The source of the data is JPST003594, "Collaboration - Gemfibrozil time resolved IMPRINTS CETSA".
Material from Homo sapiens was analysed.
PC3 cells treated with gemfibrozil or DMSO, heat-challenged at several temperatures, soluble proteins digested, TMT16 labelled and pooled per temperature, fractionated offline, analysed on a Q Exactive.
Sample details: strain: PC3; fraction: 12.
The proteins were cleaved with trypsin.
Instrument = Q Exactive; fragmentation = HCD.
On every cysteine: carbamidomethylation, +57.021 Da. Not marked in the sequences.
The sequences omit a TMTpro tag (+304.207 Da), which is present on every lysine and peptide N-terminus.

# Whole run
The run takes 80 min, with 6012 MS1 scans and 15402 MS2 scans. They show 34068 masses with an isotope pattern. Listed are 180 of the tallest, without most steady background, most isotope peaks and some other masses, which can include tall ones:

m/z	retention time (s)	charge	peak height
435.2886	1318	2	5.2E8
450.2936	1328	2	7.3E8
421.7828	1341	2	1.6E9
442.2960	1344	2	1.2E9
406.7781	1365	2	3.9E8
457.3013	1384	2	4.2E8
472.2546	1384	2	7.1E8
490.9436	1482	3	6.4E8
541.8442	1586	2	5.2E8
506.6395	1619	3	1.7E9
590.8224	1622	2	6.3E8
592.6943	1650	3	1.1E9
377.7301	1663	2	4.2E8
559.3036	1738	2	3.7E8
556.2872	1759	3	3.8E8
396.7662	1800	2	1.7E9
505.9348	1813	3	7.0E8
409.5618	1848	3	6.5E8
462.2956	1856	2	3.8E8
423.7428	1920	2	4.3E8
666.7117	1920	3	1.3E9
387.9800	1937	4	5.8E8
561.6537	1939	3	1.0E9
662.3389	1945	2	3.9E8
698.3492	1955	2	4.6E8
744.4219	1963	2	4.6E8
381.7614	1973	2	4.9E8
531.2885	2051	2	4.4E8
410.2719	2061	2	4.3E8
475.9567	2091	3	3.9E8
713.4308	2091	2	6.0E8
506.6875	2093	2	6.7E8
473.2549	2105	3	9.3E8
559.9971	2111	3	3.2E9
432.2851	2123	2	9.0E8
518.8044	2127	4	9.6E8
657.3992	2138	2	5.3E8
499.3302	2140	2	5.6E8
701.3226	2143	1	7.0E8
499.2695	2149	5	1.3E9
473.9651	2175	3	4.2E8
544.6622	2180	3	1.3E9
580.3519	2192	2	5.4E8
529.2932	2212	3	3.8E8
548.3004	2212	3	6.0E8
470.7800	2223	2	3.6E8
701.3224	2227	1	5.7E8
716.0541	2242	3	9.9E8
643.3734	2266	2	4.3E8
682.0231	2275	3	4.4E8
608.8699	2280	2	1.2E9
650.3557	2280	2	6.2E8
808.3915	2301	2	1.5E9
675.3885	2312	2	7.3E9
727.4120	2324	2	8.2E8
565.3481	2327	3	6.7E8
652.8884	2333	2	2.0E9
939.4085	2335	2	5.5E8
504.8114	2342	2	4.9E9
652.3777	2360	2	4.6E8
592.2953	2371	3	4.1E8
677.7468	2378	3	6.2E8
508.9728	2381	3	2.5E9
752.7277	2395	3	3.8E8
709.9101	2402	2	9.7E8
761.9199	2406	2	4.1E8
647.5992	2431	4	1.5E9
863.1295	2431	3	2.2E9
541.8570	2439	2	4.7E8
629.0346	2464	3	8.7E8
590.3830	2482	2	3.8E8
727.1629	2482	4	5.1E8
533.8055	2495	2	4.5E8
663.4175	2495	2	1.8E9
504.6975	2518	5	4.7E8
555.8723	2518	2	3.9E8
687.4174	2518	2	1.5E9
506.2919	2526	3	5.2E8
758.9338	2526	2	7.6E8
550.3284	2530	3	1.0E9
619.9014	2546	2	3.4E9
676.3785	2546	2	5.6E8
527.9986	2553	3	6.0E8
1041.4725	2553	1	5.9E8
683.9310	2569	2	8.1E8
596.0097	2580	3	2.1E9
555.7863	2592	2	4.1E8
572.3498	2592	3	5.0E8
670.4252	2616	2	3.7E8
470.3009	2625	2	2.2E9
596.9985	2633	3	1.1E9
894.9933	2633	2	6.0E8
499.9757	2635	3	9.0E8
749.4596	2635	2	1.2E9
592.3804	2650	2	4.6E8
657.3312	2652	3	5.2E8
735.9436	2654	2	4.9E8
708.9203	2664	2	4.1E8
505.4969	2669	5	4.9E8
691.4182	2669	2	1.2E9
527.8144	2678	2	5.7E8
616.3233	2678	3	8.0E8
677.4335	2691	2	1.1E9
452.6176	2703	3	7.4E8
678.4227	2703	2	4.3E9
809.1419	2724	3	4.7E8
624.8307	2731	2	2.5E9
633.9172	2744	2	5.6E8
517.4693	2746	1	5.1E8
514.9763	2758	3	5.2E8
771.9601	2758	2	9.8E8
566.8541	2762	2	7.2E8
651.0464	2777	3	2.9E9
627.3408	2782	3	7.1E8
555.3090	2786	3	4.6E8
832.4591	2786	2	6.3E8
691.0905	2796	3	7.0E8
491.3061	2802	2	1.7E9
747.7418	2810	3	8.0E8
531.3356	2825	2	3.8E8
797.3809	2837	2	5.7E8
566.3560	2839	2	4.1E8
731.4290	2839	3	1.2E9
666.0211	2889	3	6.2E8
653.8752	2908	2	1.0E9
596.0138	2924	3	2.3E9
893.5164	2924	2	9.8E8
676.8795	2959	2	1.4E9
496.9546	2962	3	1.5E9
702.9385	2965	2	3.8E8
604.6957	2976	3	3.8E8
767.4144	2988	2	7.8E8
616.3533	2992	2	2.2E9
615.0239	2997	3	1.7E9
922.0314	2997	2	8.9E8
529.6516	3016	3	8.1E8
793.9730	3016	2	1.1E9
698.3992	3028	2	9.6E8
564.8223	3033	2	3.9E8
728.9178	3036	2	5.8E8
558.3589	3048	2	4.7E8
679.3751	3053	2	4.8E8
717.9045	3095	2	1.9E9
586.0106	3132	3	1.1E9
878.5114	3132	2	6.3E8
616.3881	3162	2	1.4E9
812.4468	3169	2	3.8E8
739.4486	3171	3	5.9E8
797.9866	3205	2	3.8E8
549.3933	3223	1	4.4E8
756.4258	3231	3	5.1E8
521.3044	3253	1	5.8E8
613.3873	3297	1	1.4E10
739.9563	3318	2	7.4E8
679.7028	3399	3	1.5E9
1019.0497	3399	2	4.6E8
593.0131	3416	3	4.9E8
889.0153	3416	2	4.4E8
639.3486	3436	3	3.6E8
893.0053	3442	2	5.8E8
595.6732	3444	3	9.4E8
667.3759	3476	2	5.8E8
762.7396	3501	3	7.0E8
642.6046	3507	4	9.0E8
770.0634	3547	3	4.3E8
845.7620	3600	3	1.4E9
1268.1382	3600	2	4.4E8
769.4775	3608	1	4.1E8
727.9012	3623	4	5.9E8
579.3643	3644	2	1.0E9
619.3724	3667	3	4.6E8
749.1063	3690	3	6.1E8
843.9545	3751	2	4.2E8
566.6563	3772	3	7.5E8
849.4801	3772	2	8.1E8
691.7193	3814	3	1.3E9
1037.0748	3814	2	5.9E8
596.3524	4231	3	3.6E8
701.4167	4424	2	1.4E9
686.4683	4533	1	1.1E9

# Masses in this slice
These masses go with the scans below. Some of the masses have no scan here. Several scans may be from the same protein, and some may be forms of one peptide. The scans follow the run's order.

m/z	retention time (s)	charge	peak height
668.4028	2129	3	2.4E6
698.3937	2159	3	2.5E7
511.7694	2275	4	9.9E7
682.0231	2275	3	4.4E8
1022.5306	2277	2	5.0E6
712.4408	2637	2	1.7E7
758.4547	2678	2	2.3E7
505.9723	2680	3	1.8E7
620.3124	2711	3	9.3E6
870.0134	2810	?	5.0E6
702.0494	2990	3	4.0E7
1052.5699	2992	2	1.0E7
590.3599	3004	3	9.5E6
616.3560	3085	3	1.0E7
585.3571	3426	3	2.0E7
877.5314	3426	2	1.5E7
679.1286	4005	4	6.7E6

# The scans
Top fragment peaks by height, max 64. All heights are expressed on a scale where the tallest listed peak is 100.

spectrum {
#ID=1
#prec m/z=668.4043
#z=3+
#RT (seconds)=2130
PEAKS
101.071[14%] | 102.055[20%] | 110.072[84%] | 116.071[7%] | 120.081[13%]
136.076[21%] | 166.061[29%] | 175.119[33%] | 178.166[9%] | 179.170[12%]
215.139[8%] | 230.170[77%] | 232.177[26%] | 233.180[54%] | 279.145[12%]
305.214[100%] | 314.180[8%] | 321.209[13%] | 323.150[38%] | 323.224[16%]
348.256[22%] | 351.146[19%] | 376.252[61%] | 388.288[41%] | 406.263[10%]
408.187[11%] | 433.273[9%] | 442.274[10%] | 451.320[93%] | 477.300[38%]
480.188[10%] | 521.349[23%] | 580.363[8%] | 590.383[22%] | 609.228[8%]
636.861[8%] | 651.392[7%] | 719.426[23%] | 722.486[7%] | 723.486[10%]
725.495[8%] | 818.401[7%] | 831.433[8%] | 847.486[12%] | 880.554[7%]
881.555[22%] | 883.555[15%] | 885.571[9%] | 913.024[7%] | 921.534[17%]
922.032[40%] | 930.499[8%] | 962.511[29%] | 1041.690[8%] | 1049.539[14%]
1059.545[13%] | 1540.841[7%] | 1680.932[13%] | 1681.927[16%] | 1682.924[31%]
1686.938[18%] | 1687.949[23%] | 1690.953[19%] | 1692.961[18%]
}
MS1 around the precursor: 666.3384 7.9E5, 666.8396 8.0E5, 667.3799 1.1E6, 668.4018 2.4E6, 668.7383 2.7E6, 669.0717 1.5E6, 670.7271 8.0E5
Ranking:
  ATLEQDSAKK, 0.99
Peak annotations:
- immonium Q, 101.07
- immonium E, 102.06
- tag ion, 305.21
- a1, 348.26
- b1, 376.25
- y1, 451.32
- b2, 477.30
- y4++, 521.35
- b3, 590.38
- b4, 719.43
- b5, 847.49
- b6, 962.51
- y4, 1041.69
- b7, 1049.54

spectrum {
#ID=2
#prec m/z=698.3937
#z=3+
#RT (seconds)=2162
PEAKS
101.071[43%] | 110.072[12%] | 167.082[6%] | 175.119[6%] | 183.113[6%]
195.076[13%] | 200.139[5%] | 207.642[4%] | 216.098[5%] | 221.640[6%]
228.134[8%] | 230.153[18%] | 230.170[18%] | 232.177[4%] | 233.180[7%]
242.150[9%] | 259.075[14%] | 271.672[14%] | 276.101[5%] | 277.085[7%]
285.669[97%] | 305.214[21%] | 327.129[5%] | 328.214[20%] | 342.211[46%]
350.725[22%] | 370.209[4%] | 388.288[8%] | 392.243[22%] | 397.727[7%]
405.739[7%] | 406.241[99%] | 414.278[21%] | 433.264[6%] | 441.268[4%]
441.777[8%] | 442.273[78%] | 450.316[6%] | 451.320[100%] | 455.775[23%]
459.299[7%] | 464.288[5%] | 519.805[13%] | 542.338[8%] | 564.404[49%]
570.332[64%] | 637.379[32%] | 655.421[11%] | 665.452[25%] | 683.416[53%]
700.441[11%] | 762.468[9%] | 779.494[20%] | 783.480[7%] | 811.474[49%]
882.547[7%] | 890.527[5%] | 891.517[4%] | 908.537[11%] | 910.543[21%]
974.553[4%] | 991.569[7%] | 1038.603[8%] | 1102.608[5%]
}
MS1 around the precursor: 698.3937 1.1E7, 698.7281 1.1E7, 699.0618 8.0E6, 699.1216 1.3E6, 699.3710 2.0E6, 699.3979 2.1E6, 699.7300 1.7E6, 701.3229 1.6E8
Ranking:
  HQLQVQM(ox)ENTLK, 0.99
Peak annotations:
- immonium Q, 101.07
- immonium H, 110.07
- QV-CO internal, 200.14
- NT internal, 216.10
- b1++, 221.64
- QV internal, 228.13
- QL internal, 242.15
- M(ox)E-H2O internal, 259.08
- QM(ox) internal, 276.10
- M(ox)E internal, 277.09
- b2++, 285.67
- tag ion, 305.21
- b3++, 342.21
- QLQ internal, 370.21
- b4-NH3++, 397.73
- b4++, 406.24
- a1, 414.28
- b1, 442.27
- y1, 451.32
- b5++, 455.78
- b6++, 519.81
- a2, 542.34
- y2, 564.40
- b2, 570.33
- a3, 655.42
- y3, 665.45
- b3, 683.42
- y4-NH3, 762.47
- y4, 779.49
- a4, 783.48
- b4, 811.47
- a5, 882.55
- y5-H2O, 890.53
- y5-NH3, 891.52
- y5, 908.54
- b5, 910.54
- y6-CH4SO, 991.57
- b6, 1038.60

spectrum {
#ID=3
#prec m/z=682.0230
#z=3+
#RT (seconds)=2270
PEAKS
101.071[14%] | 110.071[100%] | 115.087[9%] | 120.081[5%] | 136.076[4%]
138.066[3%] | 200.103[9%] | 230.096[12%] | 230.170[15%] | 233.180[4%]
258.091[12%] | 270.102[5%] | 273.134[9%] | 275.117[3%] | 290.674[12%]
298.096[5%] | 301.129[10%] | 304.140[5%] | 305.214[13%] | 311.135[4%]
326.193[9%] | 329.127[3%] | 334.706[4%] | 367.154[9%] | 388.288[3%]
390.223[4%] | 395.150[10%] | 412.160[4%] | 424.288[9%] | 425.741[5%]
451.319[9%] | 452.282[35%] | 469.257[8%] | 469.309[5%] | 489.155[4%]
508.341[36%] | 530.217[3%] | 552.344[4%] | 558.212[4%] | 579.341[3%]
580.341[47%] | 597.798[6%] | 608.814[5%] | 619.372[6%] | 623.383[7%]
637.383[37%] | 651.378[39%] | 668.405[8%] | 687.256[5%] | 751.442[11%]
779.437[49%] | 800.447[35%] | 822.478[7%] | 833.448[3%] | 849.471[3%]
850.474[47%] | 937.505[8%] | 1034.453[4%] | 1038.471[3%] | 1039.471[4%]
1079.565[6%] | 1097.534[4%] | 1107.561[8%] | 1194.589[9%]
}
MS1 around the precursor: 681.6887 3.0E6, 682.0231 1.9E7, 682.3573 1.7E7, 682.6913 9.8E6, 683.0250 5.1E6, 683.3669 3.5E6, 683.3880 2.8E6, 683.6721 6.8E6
Ranking:
  FQAQAPCHYEGK, 0.99
Peak annotations:
- immonium Q, 101.07
- immonium H, 110.07
- immonium F, 120.08
- immonium Y, 136.08
- QA internal, 200.10
- PC-CO internal, 230.10
- PC internal, 258.09
- CH-CO internal, 270.10
- HY-CO internal, 273.13
- CH internal, 298.10
- HY internal, 301.13
- tag ion, 305.21
- APC internal, 329.13
- PCH internal, 395.15
- a1, 424.29
- y1, 451.32
- b1, 452.28
- y5++, 469.26
- y2, 508.34
- a2, 552.34
- PCHY internal, 558.21
- b2, 580.34
- y7++, 597.80
- y3-H2O, 619.37
- a3, 623.38
- y3, 637.38
- b3, 651.38
- PCHYE internal, 687.26
- a4, 751.44
- b4, 779.44
- y4, 800.45
- a5, 822.48
- b5-NH3, 833.45
- b5, 850.47
- y5, 937.51
- a7, 1079.57
- y6, 1097.53
- b7, 1107.56
- y7, 1194.59

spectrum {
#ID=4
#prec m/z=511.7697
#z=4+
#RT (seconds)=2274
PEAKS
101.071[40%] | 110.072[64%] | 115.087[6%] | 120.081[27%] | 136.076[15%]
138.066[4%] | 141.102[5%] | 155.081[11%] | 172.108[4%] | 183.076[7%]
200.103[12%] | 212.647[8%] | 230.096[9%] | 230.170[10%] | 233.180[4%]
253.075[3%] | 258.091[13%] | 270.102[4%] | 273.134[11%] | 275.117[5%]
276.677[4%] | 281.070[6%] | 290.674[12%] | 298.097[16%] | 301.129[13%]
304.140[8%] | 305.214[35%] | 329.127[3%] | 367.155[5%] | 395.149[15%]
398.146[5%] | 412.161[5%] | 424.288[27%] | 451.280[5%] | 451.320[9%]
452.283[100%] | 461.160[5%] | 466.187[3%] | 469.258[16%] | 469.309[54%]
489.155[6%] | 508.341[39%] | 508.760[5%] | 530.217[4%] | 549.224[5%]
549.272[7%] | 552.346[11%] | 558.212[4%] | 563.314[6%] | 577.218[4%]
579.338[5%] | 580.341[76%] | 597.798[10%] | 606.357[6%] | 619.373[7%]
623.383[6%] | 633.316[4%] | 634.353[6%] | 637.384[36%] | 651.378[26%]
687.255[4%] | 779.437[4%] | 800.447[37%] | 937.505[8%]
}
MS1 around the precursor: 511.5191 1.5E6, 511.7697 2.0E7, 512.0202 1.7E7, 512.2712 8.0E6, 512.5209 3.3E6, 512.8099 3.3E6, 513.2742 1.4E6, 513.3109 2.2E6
Same neutral mass as scan 3, in a different charge state and at about the same time. The peaks in common include scan 3's b4, y1, y2, y3, y4, y5, y5++ and y7++.
Ranking:
  FQAQAPCHYEGK, 0.99
Peak annotations:
- immonium Q, 101.07
- immonium H, 110.07
- immonium F, 120.08
- immonium Y, 136.08
- QA-CO internal, 172.11
- QA internal, 200.10
- PC-CO internal, 230.10
- PC internal, 258.09
- CH-CO internal, 270.10
- HY-CO internal, 273.13
- CH internal, 298.10
- HY internal, 301.13
- tag ion, 305.21
- APC internal, 329.13
- PCH internal, 395.15
- a1, 424.29
- y1, 451.32
- b1, 452.28
- CHY internal, 461.16
- APCH internal, 466.19
- y5++, 469.26
- y2, 508.34
- y6++, 549.27
- a2, 552.35
- PCHY internal, 558.21
- b2-NH3, 563.31
- b2, 580.34
- y7++, 597.80
- y3-H2O, 619.37
- a3, 623.38
- y8++, 633.32
- b3-NH3, 634.35
- y3, 637.38
- b3, 651.38
- PCHYE internal, 687.26
- b4, 779.44
- y4, 800.45
- y5, 937.51

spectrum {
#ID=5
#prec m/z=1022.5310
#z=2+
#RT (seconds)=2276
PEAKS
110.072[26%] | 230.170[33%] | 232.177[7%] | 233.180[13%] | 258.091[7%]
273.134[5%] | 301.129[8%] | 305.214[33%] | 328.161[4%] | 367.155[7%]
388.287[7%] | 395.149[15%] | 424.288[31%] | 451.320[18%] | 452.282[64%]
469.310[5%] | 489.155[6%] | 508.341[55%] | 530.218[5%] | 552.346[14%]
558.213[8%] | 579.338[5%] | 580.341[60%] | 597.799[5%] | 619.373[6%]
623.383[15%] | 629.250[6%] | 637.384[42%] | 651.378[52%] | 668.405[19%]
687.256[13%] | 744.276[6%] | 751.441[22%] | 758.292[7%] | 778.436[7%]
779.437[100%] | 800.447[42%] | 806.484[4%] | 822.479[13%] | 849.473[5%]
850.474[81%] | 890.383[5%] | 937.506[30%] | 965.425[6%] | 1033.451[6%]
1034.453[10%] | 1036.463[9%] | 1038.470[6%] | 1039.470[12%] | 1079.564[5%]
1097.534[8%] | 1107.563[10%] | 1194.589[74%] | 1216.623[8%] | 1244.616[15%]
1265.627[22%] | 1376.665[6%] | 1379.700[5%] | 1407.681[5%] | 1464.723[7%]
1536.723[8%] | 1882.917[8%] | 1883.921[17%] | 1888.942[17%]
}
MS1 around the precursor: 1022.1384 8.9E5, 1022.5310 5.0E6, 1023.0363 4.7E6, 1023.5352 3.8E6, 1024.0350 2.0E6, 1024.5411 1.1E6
Same neutral mass as scan 3, at another charge and at about the same time. Shared peaks include that scan's y1, y2, y3, y4, y5, y6, y7 and y7++.
Ranking:
  FQAQAPCHYEGK, 0.99
Peak annotations:
- immonium H, 110.07
- PC internal, 258.09
- HY-CO internal, 273.13
- HY internal, 301.13
- tag ion, 305.21
- QAQ internal, 328.16
- PCH internal, 395.15
- a1, 424.29
- y1, 451.32
- b1, 452.28
- y2, 508.34
- a2, 552.35
- PCHY internal, 558.21
- b2, 580.34
- y7++, 597.80
- y3-H2O, 619.37
- a3, 623.38
- y3, 637.38
- b3, 651.38
- PCHYE internal, 687.26
- PCHYEG internal, 744.28
- a4, 751.44
- b4, 779.44
- y4, 800.45
- a5, 822.48
- b5, 850.47
- y5, 937.51
- a7, 1079.56
- y6, 1097.53
- b7, 1107.56
- y7, 1194.59
- a8, 1216.62
- b8, 1244.62
- y8, 1265.63
- y9-NH3, 1376.67
- b9, 1407.68
- y10, 1464.72
- b10, 1536.72

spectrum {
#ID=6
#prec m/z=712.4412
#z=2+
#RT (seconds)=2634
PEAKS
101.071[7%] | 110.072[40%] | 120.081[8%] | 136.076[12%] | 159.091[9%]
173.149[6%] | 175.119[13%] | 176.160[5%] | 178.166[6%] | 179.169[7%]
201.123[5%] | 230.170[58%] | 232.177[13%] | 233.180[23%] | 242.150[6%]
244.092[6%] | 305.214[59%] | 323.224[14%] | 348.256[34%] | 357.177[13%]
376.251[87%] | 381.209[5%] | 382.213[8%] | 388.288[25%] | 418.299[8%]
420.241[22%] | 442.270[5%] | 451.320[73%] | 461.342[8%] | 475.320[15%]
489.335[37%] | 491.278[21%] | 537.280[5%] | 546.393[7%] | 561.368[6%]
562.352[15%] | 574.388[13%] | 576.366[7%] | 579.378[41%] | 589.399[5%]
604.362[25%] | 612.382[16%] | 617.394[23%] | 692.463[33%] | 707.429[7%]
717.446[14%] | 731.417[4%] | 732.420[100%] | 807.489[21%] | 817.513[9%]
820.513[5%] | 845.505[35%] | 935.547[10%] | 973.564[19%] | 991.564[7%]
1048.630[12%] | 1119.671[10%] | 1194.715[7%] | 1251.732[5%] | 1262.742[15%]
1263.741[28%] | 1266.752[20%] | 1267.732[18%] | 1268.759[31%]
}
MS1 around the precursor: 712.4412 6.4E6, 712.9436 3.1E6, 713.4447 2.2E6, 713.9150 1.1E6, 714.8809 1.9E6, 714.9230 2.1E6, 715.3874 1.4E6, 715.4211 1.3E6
Ranking:
  ALQDIQK, 0.99
Peak annotations:
- immonium Q, 101.07
- LQ internal, 242.15
- QD internal, 244.09
- tag ion, 305.21
- a1, 348.26
- LQD internal, 357.18
- b1, 376.25
- y1, 451.32
- a2, 461.34
- b2, 489.34
- y2-H2O, 561.37
- y2-NH3, 562.35
- y2, 579.38
- a3, 589.40
- b3, 617.39
- y3, 692.46
- b4, 732.42
- y4, 807.49
- a5, 817.51
- b5, 845.51
- y5, 935.55
- b6, 973.56
- y6, 1048.63

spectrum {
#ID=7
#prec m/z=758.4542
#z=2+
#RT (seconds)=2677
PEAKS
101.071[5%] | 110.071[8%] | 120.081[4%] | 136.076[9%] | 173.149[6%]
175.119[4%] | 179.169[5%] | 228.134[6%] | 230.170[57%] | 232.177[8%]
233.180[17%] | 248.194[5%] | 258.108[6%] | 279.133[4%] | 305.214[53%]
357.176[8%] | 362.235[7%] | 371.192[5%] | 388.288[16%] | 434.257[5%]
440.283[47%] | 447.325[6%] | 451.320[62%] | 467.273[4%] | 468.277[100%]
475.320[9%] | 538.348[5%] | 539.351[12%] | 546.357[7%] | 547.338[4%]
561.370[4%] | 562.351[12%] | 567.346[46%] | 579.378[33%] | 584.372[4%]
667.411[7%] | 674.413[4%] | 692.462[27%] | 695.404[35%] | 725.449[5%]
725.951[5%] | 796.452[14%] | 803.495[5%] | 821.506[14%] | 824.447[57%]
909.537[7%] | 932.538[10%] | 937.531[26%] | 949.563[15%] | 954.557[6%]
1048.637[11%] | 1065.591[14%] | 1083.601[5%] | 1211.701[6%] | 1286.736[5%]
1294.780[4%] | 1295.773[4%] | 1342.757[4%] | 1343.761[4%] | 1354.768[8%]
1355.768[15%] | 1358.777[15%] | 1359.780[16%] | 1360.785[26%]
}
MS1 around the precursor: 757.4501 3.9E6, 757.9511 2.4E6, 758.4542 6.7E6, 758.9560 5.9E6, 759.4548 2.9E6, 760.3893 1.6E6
Ranking:
  YVQELQK, 0.99
Peak annotations:
- immonium Q, 101.07
- immonium Y, 136.08
- VQ internal, 228.13
- QE internal, 258.11
- tag ion, 305.21
- VQE internal, 357.18
- QEL internal, 371.19
- a1, 440.28
- y1, 451.32
- b1, 468.28
- a2, 539.35
- y2-H2O, 561.37
- y2-NH3, 562.35
- b2, 567.35
- y2, 579.38
- a3, 667.41
- y3, 692.46
- b3, 695.40
- a4, 796.45
- y4-H2O, 803.50
- y4, 821.51
- b4, 824.45
- a5, 909.54
- y5-NH3, 932.54
- b5, 937.53
- y5, 949.56
- y6, 1048.64
- b6, 1065.59

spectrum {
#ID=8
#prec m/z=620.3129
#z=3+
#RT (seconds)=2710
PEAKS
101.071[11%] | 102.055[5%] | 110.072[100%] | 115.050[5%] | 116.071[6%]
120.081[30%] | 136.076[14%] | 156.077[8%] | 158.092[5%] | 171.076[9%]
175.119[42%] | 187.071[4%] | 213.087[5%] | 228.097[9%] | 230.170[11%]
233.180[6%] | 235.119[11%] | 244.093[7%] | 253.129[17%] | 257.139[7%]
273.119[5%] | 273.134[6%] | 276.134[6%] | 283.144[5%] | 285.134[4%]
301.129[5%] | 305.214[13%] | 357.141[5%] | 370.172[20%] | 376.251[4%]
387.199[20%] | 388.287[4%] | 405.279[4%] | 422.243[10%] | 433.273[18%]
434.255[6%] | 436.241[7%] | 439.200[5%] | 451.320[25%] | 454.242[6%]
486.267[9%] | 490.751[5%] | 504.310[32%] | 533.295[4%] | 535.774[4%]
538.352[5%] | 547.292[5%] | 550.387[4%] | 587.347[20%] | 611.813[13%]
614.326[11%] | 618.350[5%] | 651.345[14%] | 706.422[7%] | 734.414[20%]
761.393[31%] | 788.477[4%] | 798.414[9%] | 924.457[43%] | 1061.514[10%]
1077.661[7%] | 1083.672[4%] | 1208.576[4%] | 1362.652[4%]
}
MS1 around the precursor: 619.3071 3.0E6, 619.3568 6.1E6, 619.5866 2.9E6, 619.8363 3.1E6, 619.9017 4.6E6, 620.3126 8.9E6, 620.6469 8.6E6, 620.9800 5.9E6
Ranking:
  QAM(ox)FHYFQVPDR, 0.99
Peak annotations:
- immonium Q, 101.07
- immonium H, 110.07
- immonium F, 120.08
- immonium Y, 136.08
- y1-NH3, 158.09
- y1, 175.12
- PD internal, 213.09
- FH-CO internal, 257.14
- y2-NH3, 273.12
- HY-CO internal, 273.13
- FQ internal, 276.13
- FH internal, 285.13
- HY internal, 301.13
- tag ion, 305.21
- y3-NH3, 370.17
- y3, 387.20
- a1, 405.28
- b1, 433.27
- YFQ internal, 439.20
- y4, 486.27
- b2, 504.31
- b3-CH4SO, 587.35
- y5, 614.33
- b3, 651.35
- b4-CH4SO, 734.41
- y6, 761.39
- b4, 798.41
- y7, 924.46
- y8, 1061.51
- y9, 1208.58
- y11-CH4SO, 1362.65

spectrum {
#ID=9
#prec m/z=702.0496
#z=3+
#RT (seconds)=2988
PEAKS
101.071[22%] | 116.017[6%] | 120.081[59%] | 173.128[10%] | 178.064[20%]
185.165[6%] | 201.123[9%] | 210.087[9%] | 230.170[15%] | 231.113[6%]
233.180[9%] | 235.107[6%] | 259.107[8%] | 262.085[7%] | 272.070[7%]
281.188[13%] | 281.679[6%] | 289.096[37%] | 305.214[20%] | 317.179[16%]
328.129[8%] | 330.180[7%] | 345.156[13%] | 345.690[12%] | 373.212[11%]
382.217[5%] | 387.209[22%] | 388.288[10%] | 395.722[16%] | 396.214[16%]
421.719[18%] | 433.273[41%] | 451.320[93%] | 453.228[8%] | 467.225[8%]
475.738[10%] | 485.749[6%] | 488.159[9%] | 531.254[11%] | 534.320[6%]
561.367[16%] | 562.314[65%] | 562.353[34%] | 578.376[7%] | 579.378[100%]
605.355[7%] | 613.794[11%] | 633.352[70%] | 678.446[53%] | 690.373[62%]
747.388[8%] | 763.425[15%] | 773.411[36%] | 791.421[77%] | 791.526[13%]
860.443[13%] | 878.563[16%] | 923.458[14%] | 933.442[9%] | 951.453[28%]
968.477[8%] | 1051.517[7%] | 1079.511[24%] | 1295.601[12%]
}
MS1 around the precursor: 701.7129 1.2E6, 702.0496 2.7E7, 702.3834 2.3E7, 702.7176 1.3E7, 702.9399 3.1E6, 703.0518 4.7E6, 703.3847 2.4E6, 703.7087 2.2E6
Ranking:
  QEAGTCQFSLVQK, 0.99
Peak annotations:
- immonium Q, 101.07
- immonium F, 120.08
- SL-CO internal, 173.13
- SL internal, 201.12
- FS internal, 235.11
- TC internal, 262.09
- y2-NH3++, 281.68
- CQ internal, 289.10
- tag ion, 305.21
- b1, 433.27
- y1, 451.32
- a2, 534.32
- y2-H2O, 561.37
- b2, 562.31
- y2-NH3, 562.35
- y2, 579.38
- a3, 605.36
- b3, 633.35
- y3, 678.45
- b4, 690.37
- a5, 763.43
- b5-H2O, 773.41
- b5, 791.42
- y4, 791.53
- y5, 878.56
- a6, 923.46
- b6-H2O, 933.44
- b6, 951.45
- a7, 1051.52
- b7, 1079.51
- b9-H2O, 1295.60

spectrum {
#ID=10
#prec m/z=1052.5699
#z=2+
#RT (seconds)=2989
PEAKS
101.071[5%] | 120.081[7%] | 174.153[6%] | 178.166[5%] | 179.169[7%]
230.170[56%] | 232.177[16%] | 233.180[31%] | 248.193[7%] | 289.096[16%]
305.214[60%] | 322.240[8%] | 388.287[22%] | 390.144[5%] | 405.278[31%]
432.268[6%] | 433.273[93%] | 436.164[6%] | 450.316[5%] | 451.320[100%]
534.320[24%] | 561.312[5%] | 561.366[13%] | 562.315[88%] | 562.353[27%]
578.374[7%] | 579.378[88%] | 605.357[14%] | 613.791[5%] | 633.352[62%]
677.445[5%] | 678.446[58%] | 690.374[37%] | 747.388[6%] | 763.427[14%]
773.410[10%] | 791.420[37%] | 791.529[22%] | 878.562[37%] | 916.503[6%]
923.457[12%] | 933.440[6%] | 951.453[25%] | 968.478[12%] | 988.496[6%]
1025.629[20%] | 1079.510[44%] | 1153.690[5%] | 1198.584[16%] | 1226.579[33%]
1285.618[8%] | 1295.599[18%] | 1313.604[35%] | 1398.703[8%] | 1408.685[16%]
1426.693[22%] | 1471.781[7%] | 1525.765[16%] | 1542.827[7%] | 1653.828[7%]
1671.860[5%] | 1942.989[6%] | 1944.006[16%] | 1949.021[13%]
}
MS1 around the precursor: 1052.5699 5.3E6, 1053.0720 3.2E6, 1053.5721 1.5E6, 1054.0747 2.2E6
The same neutral mass as scan 9, in a different charge state and at about the same time. Shared peaks include that scan's b5, b6, b7, y1, y2, y3, y4 and y5.
Ranking:
  QEAGTCQFSLVQK, 0.99
Peak annotations:
- immonium Q, 101.07
- immonium F, 120.08
- CQ internal, 289.10
- tag ion, 305.21
- TCQ internal, 390.14
- a1, 405.28
- b1, 433.27
- CQF internal, 436.16
- y1, 451.32
- a2, 534.32
- y2-H2O, 561.37
- b2, 562.32
- y2-NH3, 562.35
- y2, 579.38
- a3, 605.36
- b3, 633.35
- y3, 678.45
- b4, 690.37
- a5, 763.43
- b5-H2O, 773.41
- b5, 791.42
- y4, 791.53
- y5, 878.56
- a6, 923.46
- b6-H2O, 933.44
- b6, 951.45
- y6, 1025.63
- b7, 1079.51
- y7, 1153.69
- a8, 1198.58
- b8, 1226.58
- a9, 1285.62
- b9-H2O, 1295.60
- b9, 1313.60
- a10, 1398.70
- b10-H2O, 1408.69
- b10, 1426.69
- y10, 1471.78
- b11, 1525.77
- y11, 1542.83
- b12, 1653.83
- y12, 1671.86

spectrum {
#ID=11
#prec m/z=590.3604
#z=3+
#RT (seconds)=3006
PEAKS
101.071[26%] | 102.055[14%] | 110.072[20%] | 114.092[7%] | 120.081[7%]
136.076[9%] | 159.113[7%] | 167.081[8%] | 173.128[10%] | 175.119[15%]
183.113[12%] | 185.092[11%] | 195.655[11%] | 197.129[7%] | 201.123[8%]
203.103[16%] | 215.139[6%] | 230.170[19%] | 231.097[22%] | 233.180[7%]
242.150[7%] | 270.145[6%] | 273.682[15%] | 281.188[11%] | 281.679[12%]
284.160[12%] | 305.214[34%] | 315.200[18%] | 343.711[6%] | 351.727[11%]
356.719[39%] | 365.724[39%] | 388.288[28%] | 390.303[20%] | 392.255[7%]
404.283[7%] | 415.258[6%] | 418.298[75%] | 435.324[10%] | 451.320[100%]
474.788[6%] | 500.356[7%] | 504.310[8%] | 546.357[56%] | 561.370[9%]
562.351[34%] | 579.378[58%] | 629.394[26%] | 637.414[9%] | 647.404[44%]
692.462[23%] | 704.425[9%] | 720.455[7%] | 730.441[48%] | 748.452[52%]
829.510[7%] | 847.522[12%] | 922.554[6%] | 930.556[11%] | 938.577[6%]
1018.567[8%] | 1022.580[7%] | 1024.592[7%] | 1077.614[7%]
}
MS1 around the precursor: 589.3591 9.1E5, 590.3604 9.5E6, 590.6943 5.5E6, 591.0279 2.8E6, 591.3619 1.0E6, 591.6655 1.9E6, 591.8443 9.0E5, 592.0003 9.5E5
Ranking:
  IQTTVTELQK, 0.99
Peak annotations:
- immonium Q, 101.07
- immonium E, 102.06
- TV-CO internal, 173.13
- TV-H2O internal, 183.11
- TT-H2O internal, 185.09
- TV internal, 201.12
- TT internal, 203.10
- TE internal, 231.10
- LQ internal, 242.15
- y2-NH3++, 281.68
- tag ion, 305.21
- a1, 390.30
- b1, 418.30
- y1, 451.32
- b2, 546.36
- y2-H2O, 561.37
- y2-NH3, 562.35
- y2, 579.38
- b3-H2O, 629.39
- b3, 647.40
- y3, 692.46
- a4, 720.46
- b4-H2O, 730.44
- b4, 748.45
- b5-H2O, 829.51
- b5, 847.52
- y5, 922.55
- b6-H2O, 930.56
- b7, 1077.61

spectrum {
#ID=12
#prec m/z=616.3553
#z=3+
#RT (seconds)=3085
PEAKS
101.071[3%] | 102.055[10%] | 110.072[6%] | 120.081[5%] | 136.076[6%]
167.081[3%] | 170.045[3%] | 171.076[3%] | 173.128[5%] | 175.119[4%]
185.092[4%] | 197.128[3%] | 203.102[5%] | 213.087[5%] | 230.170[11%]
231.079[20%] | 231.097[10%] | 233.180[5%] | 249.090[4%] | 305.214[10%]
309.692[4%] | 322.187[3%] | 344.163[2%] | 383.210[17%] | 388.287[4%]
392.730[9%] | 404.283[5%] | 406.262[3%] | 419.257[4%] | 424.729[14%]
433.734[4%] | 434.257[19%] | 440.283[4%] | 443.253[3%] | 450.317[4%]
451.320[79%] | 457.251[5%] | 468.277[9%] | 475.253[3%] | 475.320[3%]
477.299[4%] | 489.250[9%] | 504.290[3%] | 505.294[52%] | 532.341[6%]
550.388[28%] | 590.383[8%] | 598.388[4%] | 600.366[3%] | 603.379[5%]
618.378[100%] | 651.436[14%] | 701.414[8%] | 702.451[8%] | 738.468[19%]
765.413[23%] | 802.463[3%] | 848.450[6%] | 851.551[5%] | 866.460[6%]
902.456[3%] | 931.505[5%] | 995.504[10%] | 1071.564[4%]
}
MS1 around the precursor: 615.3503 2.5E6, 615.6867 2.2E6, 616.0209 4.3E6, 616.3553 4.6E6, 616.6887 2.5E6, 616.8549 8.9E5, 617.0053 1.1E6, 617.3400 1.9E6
Ranking:
  EALM(ox)TELSTVK isolated at M+1, 0.99
Peak annotations:
- immonium E, 102.06
- TE-CO internal, 203.10
- TE-H2O internal, 213.09
- M(ox)T-H2O internal, 231.08
- TE internal, 231.10
- M(ox)T internal, 249.09
- tag ion, 305.21
- a1, 406.26
- b1, 434.26
- y1, 451.32
- a2, 477.30
- b2, 505.29
- y2, 550.39
- a3, 590.38
- b3-H2O, 600.37
- b3, 618.38
- y3, 651.44
- b4-CH4SO, 701.41
- y4, 738.47
- b4, 765.41
- b5-CH4SO, 802.46
- b5-H2O, 848.45
- y5, 851.55
- b5, 866.46
- b6-CH4SO, 931.51
- b6, 995.50

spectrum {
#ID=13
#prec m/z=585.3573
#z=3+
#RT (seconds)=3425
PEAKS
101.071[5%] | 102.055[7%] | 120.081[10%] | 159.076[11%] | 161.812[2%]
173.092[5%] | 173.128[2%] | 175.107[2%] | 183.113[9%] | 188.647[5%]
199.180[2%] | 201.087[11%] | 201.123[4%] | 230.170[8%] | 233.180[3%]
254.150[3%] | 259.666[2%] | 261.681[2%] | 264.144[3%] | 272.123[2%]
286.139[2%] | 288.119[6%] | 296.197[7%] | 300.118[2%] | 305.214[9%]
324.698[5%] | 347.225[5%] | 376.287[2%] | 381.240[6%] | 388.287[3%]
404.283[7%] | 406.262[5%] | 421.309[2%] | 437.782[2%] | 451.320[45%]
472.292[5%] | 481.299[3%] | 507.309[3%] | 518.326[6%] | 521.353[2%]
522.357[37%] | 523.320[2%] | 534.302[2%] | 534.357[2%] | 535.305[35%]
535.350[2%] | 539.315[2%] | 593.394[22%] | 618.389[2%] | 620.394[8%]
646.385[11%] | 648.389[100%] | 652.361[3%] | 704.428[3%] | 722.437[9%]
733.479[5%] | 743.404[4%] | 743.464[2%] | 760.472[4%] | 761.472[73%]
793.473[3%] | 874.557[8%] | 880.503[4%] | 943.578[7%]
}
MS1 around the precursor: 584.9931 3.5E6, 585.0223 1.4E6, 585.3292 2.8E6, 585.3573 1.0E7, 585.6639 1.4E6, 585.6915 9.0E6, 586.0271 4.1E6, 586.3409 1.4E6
Ranking:
  TELLLSAEAAK, 0.99
Peak annotations:
- immonium E, 102.06
- SA internal, 159.08
- AE-CO internal, 173.09
- LS-CO internal, 173.13
- LS-H2O internal, 183.11
- AE internal, 201.09
- LS internal, 201.12
- y2++, 261.68
- AEA internal, 272.12
- SAE internal, 288.12
- tag ion, 305.21
- b1, 406.26
- y1, 451.32
- a2, 507.31
- y2, 522.36
- b2, 535.31
- y3, 593.39
- a3, 620.39
- b3, 648.39
- y4-H2O, 704.43
- y4, 722.44
- a4, 733.48
- b4-H2O, 743.46
- b4, 761.47
- y5, 793.47
- b5, 874.56
- y6, 880.50
- b6-H2O, 943.58

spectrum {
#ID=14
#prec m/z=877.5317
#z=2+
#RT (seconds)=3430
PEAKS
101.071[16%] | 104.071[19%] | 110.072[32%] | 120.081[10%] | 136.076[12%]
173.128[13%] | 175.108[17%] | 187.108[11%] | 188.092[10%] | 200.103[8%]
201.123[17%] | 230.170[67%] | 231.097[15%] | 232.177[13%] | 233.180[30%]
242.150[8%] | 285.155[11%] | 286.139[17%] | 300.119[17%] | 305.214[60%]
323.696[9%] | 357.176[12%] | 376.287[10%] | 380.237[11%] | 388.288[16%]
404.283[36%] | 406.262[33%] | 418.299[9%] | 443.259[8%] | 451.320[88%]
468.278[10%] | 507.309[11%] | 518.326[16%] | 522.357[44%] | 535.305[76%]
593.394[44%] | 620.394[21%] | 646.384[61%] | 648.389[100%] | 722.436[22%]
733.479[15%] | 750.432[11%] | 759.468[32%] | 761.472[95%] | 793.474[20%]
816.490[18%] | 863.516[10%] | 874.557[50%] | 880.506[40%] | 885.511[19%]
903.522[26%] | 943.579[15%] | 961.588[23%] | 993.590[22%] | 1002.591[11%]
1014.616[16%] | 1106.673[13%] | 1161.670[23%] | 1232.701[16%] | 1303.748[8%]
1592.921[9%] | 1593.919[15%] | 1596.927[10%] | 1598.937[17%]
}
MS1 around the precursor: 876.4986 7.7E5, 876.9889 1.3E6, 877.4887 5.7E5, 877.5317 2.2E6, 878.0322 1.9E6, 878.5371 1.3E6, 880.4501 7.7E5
The same neutral mass as scan 13, at another charge and at about the same time. The peaks in common include scan 13's b4, b5, y1, y2, y3, y4, y5 and y6.
Ranking:
  TELLLSAEAAK, 0.99
Peak annotations:
- LS-CO internal, 173.13
- LS internal, 201.12
- tag ion, 305.21
- b1, 406.26
- y1, 451.32
- a2, 507.31
- y2, 522.36
- b2, 535.31
- y3, 593.39
- a3, 620.39
- b3, 648.39
- y4, 722.44
- a4, 733.48
- b4, 761.47
- y5, 793.47
- b5, 874.56
- y6, 880.51
- b6-H2O, 943.58
- b6, 961.59
- y7, 993.59
- b7-H2O, 1014.62
- y8, 1106.67
- b8, 1161.67
- b9, 1232.70
- b10, 1303.75

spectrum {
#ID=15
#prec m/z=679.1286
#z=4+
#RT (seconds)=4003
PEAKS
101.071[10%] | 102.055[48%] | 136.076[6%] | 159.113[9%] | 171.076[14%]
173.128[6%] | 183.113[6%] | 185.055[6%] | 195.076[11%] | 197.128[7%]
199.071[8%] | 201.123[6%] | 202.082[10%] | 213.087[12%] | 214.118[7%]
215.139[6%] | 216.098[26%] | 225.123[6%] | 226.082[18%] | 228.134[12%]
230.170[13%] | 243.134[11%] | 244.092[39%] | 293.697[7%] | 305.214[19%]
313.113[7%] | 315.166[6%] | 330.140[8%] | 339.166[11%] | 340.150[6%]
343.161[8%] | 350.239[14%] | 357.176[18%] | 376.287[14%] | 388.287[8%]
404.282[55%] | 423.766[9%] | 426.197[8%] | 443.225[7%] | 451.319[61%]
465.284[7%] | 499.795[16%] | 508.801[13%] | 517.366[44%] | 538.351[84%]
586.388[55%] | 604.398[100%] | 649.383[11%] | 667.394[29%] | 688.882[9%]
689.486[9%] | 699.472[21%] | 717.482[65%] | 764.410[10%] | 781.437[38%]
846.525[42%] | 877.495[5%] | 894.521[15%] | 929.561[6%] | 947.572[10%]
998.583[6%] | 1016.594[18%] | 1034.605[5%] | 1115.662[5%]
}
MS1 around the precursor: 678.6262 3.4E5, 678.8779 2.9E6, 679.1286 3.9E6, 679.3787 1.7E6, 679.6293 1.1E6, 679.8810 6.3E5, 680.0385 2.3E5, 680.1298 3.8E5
Ranking:
  VLSLETSVNELNSQLNESK isolated at M+1, 0.99
Peak annotations:
- immonium Q, 101.07
- immonium E, 102.06
- LS-CO internal, 173.13
- LS-H2O internal, 183.11
- LS internal, 201.12
- NS internal, 202.08
- VN internal, 214.12
- LE-CO internal, 215.14
- SQ internal, 216.10
- LE-H2O internal, 225.12
- NE-H2O internal, 226.08
- LN internal, 228.13
- LE internal, 243.13
- NE internal, 244.09
- tag ion, 305.21
- LNS internal, 315.17
- NSQ internal, 330.14
- NEL-H2O internal, 339.17
- VNE internal, 343.16
- NEL internal, 357.18
- a1, 376.29
- b1, 404.28
- LNSQ internal, 443.23
- y1, 451.32
- b2, 517.37
- y2, 538.35
- b3-H2O, 586.39
- b3, 604.40
- y3-H2O, 649.38
- y3, 667.39
- a4, 689.49
- b4-H2O, 699.47
- b4, 717.48
- y4-NH3, 764.41
- y4, 781.44
- b5, 846.53
- y5-NH3, 877.50
- y5, 894.52
- b6-H2O, 929.56
- b6, 947.57
- b7-H2O, 1016.59
- b7, 1034.61
- b8-H2O, 1115.66

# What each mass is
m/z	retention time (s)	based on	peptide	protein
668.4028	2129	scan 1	ATLEQDSAKK	EEA1
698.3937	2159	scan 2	HQLQVQM(ox)ENTLK	EEA1
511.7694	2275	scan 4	FQAQAPCHYEGK	MSMP
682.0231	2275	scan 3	FQAQAPCHYEGK	MSMP
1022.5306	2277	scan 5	FQAQAPCHYEGK	MSMP
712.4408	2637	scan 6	ALQDIQK	EEA1
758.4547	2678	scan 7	YVQELQK	EEA1 (or a close relative)
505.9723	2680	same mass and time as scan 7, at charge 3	YVQELQK	EEA1 (or a close relative)
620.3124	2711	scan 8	QAM(ox)FHYFQVPDR	NAGK
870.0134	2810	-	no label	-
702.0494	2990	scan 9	QEAGTCQFSLVQK	MSMP
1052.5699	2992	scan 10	QEAGTCQFSLVQK	MSMP
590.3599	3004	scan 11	IQTTVTELQK	EEA1
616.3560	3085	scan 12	EALM(ox)TELSTVK isolated at M+1	EEA1
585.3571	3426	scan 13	TELLLSAEAAK	EEA1
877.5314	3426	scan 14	TELLLSAEAAK	EEA1
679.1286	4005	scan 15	VLSLETSVNELNSQLNESK isolated at M+1	EEA1

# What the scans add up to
- Scans 1, 2, 6, 7, 11, 12, 13, 14 and 15: 8 peptides of Early endosome antigen 1 (EEA1, Q15075). These scans cover residues 286-292, 616-634, 648-658, 834-843, 849-859, 899-910, 1085-1094 and 1104-1110 of its 1411 residues. 1 of the peptides could also come from a close relative.
- Scans 3, 4, 5, 9 and 10: 2 peptides of Prostate-associated microseminoprotein (MSMP, Q1L6U9). These scans cover residues 40-51 and 95-107 of its 139 residues.